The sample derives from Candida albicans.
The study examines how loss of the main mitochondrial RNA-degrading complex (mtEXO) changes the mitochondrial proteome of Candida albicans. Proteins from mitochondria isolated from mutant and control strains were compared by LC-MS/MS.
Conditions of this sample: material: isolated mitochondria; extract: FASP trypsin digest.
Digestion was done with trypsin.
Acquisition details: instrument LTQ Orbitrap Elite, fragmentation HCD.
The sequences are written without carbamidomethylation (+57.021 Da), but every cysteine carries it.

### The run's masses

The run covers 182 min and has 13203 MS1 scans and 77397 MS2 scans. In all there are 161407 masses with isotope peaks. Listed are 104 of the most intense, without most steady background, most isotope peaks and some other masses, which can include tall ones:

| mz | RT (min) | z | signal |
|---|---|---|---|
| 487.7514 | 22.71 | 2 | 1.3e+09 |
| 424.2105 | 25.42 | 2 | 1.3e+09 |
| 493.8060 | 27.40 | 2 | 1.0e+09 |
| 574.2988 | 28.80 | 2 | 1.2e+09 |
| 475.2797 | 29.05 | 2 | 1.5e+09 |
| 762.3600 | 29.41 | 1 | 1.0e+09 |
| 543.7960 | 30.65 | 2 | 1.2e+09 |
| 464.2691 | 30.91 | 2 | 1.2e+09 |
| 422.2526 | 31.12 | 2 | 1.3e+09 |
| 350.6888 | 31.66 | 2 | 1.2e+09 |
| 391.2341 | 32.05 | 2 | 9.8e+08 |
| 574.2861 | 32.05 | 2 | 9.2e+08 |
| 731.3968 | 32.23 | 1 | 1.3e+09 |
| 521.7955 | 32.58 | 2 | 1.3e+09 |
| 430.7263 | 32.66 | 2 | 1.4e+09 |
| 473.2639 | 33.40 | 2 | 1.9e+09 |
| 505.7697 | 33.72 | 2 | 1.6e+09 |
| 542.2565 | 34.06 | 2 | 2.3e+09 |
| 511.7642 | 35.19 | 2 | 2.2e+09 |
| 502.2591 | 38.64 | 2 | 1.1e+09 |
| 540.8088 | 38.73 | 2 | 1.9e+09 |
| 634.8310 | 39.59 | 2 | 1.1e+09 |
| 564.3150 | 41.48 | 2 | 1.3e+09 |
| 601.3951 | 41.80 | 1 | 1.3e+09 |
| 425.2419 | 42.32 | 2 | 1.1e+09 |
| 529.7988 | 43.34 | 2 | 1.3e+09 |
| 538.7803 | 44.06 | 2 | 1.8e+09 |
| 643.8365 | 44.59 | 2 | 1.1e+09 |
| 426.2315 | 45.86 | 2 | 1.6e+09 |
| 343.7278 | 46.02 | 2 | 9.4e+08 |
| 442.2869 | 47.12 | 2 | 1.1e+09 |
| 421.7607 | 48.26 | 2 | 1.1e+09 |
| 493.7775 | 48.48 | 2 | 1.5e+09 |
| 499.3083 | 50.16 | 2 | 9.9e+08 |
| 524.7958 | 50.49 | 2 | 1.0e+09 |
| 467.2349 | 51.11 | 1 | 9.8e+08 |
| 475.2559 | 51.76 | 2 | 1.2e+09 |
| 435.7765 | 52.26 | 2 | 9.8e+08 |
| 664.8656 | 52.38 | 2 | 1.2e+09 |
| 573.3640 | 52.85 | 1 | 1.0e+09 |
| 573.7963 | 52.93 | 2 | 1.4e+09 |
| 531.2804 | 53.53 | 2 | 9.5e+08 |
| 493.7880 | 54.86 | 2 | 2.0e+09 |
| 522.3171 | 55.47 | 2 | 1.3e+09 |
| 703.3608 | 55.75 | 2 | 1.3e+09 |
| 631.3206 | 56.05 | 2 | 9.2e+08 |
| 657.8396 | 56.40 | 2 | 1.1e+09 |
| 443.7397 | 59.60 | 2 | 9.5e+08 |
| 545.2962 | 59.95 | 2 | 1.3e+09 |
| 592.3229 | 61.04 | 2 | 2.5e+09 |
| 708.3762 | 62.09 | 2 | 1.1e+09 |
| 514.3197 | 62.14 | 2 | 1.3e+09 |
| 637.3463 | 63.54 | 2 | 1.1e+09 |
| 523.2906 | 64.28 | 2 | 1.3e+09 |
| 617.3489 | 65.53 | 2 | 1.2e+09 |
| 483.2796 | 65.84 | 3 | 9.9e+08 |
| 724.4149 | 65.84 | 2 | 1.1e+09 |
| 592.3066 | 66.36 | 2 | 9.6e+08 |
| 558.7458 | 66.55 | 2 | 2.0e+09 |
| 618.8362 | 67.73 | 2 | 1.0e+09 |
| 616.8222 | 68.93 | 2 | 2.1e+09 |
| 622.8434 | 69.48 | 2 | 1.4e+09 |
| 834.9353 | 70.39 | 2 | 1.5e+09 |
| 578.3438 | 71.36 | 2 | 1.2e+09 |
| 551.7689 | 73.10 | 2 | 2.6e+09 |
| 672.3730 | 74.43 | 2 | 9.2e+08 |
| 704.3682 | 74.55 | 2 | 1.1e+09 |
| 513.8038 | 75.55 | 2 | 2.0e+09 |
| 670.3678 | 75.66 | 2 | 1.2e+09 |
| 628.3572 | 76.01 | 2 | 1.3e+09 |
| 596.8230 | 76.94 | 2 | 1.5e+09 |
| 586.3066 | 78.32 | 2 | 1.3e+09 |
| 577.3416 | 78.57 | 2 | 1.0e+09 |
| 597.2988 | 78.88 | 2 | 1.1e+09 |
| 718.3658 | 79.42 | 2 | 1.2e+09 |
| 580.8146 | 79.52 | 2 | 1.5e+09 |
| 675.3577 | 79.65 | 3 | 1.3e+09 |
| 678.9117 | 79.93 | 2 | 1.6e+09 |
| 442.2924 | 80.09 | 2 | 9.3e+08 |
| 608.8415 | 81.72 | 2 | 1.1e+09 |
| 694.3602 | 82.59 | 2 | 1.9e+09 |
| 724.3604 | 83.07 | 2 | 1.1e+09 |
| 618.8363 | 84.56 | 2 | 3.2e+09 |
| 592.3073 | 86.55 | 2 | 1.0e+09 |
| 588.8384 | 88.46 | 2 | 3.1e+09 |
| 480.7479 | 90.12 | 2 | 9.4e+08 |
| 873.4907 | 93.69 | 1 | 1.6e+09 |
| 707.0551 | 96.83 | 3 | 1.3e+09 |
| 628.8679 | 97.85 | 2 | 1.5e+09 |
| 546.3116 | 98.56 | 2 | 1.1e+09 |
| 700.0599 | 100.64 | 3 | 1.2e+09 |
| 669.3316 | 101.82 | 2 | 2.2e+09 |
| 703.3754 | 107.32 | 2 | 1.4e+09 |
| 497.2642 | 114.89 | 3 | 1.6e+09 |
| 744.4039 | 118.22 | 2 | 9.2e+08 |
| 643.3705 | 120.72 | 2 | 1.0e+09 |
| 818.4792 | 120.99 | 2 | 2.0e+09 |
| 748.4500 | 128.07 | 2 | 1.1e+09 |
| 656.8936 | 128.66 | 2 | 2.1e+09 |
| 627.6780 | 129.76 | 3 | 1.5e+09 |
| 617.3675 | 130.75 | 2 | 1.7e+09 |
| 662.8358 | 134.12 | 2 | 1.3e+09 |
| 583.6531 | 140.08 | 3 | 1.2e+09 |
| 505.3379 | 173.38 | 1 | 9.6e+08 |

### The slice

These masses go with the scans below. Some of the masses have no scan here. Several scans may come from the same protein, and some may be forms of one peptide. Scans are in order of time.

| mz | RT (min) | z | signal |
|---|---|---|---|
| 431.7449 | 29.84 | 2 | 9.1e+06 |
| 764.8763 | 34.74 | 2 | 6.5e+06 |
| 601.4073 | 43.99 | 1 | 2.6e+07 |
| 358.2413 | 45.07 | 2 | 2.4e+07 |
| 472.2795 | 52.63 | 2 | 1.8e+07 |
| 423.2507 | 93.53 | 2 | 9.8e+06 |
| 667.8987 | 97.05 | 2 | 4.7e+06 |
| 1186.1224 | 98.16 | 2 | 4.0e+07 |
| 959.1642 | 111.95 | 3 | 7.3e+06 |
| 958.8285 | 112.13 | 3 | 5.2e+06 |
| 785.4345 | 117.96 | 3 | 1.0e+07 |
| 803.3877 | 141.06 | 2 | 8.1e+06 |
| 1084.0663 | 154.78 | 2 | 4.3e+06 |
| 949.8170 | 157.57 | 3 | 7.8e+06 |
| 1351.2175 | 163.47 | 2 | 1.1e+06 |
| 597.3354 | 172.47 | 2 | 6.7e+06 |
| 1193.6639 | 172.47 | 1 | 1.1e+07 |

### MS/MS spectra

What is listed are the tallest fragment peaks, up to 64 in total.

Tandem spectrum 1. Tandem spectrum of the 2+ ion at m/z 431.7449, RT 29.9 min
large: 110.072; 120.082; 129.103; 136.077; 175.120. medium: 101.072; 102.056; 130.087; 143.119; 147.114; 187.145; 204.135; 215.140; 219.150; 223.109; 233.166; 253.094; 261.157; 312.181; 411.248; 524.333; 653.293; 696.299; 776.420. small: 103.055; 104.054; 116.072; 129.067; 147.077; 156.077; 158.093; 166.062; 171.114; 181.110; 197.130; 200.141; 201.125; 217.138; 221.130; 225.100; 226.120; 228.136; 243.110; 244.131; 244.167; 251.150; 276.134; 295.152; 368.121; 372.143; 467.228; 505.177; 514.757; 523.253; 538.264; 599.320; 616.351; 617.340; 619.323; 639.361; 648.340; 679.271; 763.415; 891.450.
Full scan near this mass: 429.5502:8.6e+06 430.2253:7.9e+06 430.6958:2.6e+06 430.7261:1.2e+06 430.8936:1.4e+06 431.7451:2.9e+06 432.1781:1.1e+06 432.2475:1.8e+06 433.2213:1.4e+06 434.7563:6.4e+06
Identified fragments:
mz,ion
101.072,immonium Q
120.082,immonium F
129.103,y1-H2O
130.087,y1-NH3
147.114,y1
219.150,a2
244.131,y2-NH3
261.157,y2
599.320,y5-NH3
616.351,y5
763.415,y6
Match: VFQNINK
Certainty: high
Protein: Conserved oligomeric Golgi complex subunit 4 (COG4, Q59T37)
Apparently also in the isolation window: FLHDHDIVHR, 3+, precursor 430.23. Ions: y1 175.120, y2 312.181, y3 411.248, y4 524.333, y5 639.361, y6 776.420

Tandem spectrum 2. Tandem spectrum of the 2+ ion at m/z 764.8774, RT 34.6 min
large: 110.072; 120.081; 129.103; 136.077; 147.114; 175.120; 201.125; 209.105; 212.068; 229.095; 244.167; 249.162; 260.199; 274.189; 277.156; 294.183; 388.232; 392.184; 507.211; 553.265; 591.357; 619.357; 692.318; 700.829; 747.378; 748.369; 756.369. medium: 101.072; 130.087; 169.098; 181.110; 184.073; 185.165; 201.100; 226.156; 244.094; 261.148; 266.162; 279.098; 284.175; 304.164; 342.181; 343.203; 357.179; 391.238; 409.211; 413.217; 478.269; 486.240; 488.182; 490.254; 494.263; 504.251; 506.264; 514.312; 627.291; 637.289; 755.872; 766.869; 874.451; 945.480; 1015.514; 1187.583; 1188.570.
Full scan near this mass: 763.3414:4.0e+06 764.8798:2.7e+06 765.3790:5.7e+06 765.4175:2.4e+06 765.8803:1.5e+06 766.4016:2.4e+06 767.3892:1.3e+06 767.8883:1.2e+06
Identified fragments:
mz,ion
101.072,immonium Q
110.072,immonium H
129.103,y1-H2O
130.087,y1-NH3
136.077,immonium Y
147.114,y1
201.100,a2
212.068,b2-NH3
229.095,b2
266.162,y2-H2O
284.175,y2
342.181,b3
413.217,y3
755.872,parent-H2O^2+
756.369,parent-NH3^2+
874.451,y7
945.480,y8
1187.583,y10
Match: NNINQANYAIEHK
Certainty: high
Protein: Conserved oligomeric Golgi complex subunit 4 (COG4, Q59T37)

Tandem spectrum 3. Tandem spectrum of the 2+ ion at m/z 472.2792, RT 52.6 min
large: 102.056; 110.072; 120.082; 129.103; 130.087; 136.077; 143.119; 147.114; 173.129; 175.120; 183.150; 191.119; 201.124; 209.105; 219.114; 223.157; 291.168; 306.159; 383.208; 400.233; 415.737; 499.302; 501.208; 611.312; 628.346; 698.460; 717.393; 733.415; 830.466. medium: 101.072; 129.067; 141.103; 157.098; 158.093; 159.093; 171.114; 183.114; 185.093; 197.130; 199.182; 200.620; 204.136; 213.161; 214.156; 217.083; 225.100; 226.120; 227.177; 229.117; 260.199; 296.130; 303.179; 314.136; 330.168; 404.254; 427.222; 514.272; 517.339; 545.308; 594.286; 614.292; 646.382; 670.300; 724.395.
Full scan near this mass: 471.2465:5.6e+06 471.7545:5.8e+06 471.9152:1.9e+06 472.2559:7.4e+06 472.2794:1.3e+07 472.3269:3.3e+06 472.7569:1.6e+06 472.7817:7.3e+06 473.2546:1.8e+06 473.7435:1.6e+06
Identified fragments:
mz,ion
102.056,immonium E
129.103,y1-H2O
130.087,y1-NH3
147.114,y1
183.150,a2
204.136,y2
291.168,y3
314.136,int PSE
330.168,int SEL
404.254,y4
415.737,y8^2+
427.222,b4
517.339,y5
646.382,y6
733.415,y7
830.466,y8
Match: IPSELISGK
Certainty: very high
Protein: Conserved oligomeric Golgi complex subunit 4 (COG4, Q59T37)

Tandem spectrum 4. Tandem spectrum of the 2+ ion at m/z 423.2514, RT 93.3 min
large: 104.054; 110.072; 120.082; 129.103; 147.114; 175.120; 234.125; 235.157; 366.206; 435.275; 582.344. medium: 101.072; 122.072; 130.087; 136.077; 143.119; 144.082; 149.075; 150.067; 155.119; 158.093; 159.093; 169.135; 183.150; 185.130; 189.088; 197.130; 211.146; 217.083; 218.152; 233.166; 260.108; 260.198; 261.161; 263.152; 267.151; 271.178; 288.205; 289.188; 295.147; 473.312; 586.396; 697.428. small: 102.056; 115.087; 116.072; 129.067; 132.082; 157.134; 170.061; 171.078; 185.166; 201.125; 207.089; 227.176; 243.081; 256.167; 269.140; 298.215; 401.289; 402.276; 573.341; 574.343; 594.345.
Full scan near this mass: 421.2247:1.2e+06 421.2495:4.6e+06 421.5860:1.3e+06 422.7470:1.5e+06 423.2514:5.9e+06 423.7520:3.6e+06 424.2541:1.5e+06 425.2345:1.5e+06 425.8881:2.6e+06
Identified fragments:
mz,ion
101.072,immonium Q
104.054,immonium M
129.103,y1-H2O
130.087,y1-NH3
147.114,y1
201.125,y2-NH3
218.152,y2
243.081,b2-NH3
260.108,b2
271.178,y3-H2O
289.188,y3
402.276,y4
473.312,y5
586.396,y6
697.428,y7-NH3
Match: MQLALAAK
Certainty: very high
Protein: ATP synthase subunit 9, mitochondrial (ATP9, Q9B8D5)

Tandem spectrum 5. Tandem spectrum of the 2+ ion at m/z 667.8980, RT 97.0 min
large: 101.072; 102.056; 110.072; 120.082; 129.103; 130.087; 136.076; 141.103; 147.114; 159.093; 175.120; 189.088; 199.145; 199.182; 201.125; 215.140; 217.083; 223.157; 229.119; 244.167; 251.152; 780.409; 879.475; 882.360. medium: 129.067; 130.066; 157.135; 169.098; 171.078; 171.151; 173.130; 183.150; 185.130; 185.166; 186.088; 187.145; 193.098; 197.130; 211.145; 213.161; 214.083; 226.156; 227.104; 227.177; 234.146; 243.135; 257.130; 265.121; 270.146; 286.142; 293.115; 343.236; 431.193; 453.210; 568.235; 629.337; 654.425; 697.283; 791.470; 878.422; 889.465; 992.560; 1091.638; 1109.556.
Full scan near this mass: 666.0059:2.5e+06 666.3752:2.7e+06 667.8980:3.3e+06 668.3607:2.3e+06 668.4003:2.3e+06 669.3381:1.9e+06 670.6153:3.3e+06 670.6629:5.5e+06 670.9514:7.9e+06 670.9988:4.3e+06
Identified fragments:
mz,ion
110.072,immonium H
120.082,immonium F
129.103,y1-H2O
130.087,y1-NH3
147.114,y1
223.157,a2
226.156,y2-H2O
244.167,y2
251.152,b2
286.142,int IDG
343.236,y3
780.409,b7
879.475,b8
992.560,b9
1091.638,b10
Match: HIDGPFIVIVPK
Certainty: very high
Protein: ISWI chromatin-remodeling complex ATPase ISW2 (ISW2, Q5A310)

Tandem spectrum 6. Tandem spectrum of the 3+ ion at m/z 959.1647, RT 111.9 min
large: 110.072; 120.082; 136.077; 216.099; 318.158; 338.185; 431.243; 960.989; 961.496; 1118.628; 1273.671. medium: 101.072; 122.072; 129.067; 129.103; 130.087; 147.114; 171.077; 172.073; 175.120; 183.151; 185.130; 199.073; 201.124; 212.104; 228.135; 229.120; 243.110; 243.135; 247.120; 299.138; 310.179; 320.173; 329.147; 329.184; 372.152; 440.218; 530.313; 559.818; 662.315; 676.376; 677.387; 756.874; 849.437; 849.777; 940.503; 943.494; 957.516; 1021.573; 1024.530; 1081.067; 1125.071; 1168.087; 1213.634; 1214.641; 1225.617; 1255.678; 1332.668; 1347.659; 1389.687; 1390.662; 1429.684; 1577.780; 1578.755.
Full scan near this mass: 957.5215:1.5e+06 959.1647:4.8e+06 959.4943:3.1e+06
Identified fragments:
mz,ion
110.072,immonium H
136.077,immonium Y
175.120,y1
199.073,b2-NH3
216.099,b2
299.138,int PNS
329.184,b3
559.818,y10^2+
662.315,int PNSSLY
676.376,y12-NH3^2+
849.437,y23^3+
849.777,y23^3+ 13C
1021.573,y9
1024.530,y18^2+
1081.067,y19^2+
1118.628,y10
1255.678,y11
Match: TNLPNSSLYSESNVIHPPLYSSSVLR via the M+1 peak
Certainty: high
Protein: Uncharacterized protein (MDM36, A0A1D8PT47)

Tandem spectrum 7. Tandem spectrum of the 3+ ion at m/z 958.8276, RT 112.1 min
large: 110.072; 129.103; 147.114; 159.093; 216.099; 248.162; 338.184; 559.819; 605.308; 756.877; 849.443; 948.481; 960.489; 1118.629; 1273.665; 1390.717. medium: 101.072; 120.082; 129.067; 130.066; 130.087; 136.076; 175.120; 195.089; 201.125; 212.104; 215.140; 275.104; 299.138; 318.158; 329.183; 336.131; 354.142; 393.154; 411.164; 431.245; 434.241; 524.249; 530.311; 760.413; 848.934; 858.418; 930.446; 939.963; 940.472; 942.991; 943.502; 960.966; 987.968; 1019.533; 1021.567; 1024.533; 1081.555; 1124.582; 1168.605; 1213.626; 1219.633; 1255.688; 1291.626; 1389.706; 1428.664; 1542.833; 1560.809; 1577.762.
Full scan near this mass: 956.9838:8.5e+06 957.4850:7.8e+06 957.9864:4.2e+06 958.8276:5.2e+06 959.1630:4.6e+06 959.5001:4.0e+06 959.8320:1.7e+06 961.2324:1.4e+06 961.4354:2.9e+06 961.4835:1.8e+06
Identified fragments:
mz,ion
110.072,immonium H
136.076,immonium Y
175.120,y1
216.099,b2
299.138,int PNS
329.183,b3
559.819,y10^2+
849.443,y23^3+
942.991,y17^2+
1021.567,y9
1024.533,y18^2+
1118.629,y10
1124.582,y20^2+
1255.688,y11
1273.665,y23^2+
Match: TNLPNSSLYSESNVIHPPLYSSSVLR
Certainty: high
Protein: Uncharacterized protein (MDM36, A0A1D8PT47)

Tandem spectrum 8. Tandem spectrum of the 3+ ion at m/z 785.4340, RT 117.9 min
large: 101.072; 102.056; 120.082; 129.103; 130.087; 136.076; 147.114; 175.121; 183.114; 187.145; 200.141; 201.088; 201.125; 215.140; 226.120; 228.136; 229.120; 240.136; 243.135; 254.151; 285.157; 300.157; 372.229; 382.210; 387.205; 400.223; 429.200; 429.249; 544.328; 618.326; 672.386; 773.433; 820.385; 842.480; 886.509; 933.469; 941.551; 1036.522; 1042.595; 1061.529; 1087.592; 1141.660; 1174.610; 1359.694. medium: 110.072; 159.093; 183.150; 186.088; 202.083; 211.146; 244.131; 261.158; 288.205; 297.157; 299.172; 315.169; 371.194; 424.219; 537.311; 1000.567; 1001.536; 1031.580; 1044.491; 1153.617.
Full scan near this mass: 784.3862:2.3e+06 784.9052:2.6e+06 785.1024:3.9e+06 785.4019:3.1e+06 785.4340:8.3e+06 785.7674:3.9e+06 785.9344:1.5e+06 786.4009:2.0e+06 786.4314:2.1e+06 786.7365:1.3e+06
Identified fragments:
mz,ion
101.072,immonium Q
102.056,immonium E
175.121,y1
226.120,b2-H2O
244.131,b2
288.205,y2
544.328,y4
672.386,y5
773.433,y6
886.509,y7
1000.567,y8
1087.592,y9
1153.617,b10
Match: DKPLLLTEENISNLTQQQLR via the M+1 peak
Certainty: high
Protein: Uncharacterized protein (MDM36, A0A1D8PT47)

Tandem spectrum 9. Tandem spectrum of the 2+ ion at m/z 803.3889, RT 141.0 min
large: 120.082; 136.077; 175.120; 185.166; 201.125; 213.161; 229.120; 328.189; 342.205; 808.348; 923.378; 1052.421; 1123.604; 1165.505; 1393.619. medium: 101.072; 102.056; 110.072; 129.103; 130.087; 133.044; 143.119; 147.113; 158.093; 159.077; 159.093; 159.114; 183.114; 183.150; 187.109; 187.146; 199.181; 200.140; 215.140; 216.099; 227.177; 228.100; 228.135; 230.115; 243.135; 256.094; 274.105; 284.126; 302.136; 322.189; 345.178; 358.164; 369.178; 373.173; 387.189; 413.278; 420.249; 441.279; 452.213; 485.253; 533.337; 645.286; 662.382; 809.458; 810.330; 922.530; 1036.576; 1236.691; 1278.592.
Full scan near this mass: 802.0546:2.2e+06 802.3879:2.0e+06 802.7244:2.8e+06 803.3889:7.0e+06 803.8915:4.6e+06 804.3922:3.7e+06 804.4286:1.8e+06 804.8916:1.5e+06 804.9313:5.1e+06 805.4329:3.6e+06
Identified fragments:
mz,ion
102.056,immonium E
120.082,immonium F
133.044,immonium C(cam)
136.077,immonium Y
158.093,y1-NH3
175.120,y1
185.166,a2
199.181,int IL-CO
201.125,int LD-CO
213.161,b2
215.140,int LE-CO
227.177,int IL
229.120,int LD
243.135,int LE
322.189,y2
328.189,b3
342.205,int LDI
358.164,int LED
485.253,y3
645.286,y4
808.348,y5
923.378,y6
1052.421,y7
1165.505,y8
1278.592,y9
1393.619,y10
Match: VLDILEDYCYFR
Certainty: very high
Protein: ISWI chromatin-remodeling complex ATPase ISW2 (ISW2, Q5A310)

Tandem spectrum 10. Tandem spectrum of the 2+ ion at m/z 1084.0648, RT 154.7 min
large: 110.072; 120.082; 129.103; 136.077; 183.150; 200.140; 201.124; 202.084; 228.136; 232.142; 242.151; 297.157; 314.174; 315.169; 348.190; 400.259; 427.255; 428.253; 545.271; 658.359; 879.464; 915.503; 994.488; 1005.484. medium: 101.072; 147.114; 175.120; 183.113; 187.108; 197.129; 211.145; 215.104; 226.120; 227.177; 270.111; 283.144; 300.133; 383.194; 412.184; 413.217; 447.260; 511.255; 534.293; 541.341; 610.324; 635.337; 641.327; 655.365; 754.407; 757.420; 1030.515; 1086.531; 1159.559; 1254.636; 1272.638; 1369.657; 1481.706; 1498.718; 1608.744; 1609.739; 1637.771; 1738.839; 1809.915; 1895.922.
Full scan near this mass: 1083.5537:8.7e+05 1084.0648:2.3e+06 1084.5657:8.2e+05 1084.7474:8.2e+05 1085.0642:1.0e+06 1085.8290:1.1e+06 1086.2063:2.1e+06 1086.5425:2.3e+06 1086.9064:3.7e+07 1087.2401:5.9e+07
Identified fragments:
mz,ion
101.072,immonium Q
120.082,immonium F
129.103,y1-H2O
147.114,y1
183.113,b2-H2O
201.124,b2
297.157,b3-H2O
315.169,b3
348.190,y3
400.259,a4
428.253,b4
447.260,y4
534.293,y5
541.341,b5
635.337,y6
879.464,y8
994.488,y9
1254.636,y11
1369.657,y12
1608.744,y14-NH3
1609.739,y14-NH3 13C
Match: ISNILQQDFLDPFTSVSNK via the M+1 peak
Certainty: low
Runners-up: ISNILQQ[Deamidated]DFLDPFTSVSNK [low]
The 1 Da shift has two readings: isotope or deamidation.
Protein: Conserved oligomeric Golgi complex subunit 4 (COG4, Q59T37)

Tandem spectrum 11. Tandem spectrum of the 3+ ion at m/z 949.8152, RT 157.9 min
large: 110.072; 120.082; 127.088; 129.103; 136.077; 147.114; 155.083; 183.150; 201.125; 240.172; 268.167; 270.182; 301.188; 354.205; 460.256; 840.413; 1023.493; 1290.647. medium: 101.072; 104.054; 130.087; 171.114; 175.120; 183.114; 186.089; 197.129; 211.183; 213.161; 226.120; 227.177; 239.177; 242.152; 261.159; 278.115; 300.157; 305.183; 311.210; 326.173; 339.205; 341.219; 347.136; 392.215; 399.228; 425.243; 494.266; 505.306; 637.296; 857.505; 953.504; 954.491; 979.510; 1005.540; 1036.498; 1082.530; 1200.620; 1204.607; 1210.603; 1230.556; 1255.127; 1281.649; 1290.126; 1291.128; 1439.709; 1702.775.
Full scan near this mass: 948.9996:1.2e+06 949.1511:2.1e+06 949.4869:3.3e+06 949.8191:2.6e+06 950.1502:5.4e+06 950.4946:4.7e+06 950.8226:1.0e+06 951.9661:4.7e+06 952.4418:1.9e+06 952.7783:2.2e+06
Identified fragments: no ion series assigned
Match: unknown

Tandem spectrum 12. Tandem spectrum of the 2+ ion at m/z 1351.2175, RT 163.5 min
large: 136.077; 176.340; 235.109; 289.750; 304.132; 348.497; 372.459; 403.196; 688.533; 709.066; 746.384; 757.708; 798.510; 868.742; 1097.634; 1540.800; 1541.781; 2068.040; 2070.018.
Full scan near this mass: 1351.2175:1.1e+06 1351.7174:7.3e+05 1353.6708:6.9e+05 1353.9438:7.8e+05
Identified fragments:
mz,ion
136.077,immonium Y
235.109,b2
304.132,b3-H2O
403.196,b4-H2O
746.384,y6
1540.800,y14
2068.040,y19
Match: YASVVIPSTELPESPTVAIANWIDK via the M+1 peak
Certainty: low
Protein: Conserved oligomeric Golgi complex subunit 4 (COG4, Q59T37), if the peptide is right

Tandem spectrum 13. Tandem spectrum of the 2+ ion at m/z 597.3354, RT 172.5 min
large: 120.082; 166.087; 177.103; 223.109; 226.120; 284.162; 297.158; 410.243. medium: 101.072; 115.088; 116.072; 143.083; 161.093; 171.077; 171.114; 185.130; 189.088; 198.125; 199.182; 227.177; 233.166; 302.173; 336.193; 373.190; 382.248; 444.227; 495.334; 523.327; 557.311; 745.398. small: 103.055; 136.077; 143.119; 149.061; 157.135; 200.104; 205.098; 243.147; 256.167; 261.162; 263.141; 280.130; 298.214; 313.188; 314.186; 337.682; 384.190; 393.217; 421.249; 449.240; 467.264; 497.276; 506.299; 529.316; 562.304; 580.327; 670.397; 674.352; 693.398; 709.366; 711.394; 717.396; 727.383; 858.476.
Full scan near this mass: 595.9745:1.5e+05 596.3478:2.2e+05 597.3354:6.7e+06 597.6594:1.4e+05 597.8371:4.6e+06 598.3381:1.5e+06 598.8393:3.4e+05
Identified fragments:
mz,ion
101.072,immonium Q
120.082,immonium F
143.119,int LG-CO
157.135,int AI-CO
161.093,a2
166.087,y1
171.077,b2-H2O
171.114,int LG
185.130,int AI
189.088,b2
198.125,int PQ-CO
199.182,int IL-CO
200.104,int QA
205.098,y2-H2O
223.109,y2
226.120,int PQ
227.177,int IL
233.166,int LF-CO
261.162,int LF
284.162,b3-H2O
297.158,int PQA
298.214,int AIL
302.173,b3
313.188,int QAI
336.193,y3
373.190,int FPQ
410.243,int PQAI
421.249,a4
444.227,int FPQA
449.240,b4
523.327,int PQAIL
674.352,b6
717.396,a7
727.383,b7-H2O
745.398,b7
858.476,b8
Match: STLFPQAILGF
Certainty: very high
Protein: ATP synthase subunit 9, mitochondrial (ATP9, Q9B8D5)

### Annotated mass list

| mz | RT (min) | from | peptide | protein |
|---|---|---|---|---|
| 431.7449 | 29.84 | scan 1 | VFQNINK | COG4 |
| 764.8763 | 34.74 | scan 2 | NNINQANYAIEHK | COG4 |
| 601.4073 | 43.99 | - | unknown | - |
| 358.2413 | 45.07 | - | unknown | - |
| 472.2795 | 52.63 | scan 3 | IPSELISGK | COG4 |
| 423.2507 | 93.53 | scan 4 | MQLALAAK | ATP9 |
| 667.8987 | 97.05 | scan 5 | HIDGPFIVIVPK | ISW2 |
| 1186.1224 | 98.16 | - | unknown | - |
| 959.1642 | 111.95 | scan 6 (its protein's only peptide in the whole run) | TNLPNSSLYSESNVIHPPLYSSSVLR via the M+1 peak | MDM36 (rests on one peptide) |
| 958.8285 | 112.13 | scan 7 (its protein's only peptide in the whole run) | TNLPNSSLYSESNVIHPPLYSSSVLR | MDM36 (rests on one peptide) |
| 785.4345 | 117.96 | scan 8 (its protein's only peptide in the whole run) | DKPLLLTEENISNLTQQQLR via the M+1 peak | MDM36 (rests on one peptide) |
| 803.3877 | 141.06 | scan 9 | VLDILEDYCYFR | ISW2 |
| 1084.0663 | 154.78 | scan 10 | ISNILQQDFLDPFTSVSNK via the M+1 peak (uncertain) | COG4 |
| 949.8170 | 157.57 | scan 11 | unknown | - |
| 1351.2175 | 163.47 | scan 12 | YASVVIPSTELPESPTVAIANWIDK via the M+1 peak (uncertain) | COG4, if the peptide is right |
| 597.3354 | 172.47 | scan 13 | STLFPQAILGF | ATP9 |
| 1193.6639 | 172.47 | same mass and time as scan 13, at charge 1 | STLFPQAILGF | ATP9 |

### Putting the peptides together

- Scans 1, 2, 3 and 10: 4 peptides of Conserved oligomeric Golgi complex subunit 4 (COG4, Q59T37). These scans cover residues 140-152, 168-176, 650-656 and 673-691 of its 889 residues. Scan 12 may belong here too.
- Scans 4 and 13: 2 peptides of ATP synthase subunit 9, mitochondrial (ATP9, Q9B8D5). These scans cover residues 1-8 and 45-55 of its 76 residues.
- Scans 5 and 9: 2 peptides of ISWI chromatin-remodeling complex ATPase ISW2 (ISW2, Q5A310). These scans cover residues 186-197 and 481-492 of its 1056 residues.
- Scans 6, 7 and 8: 2 peptides of Uncharacterized protein (MDM36, A0A1D8PT47). These scans cover residues 412-437 and 461-480 of its 486 residues.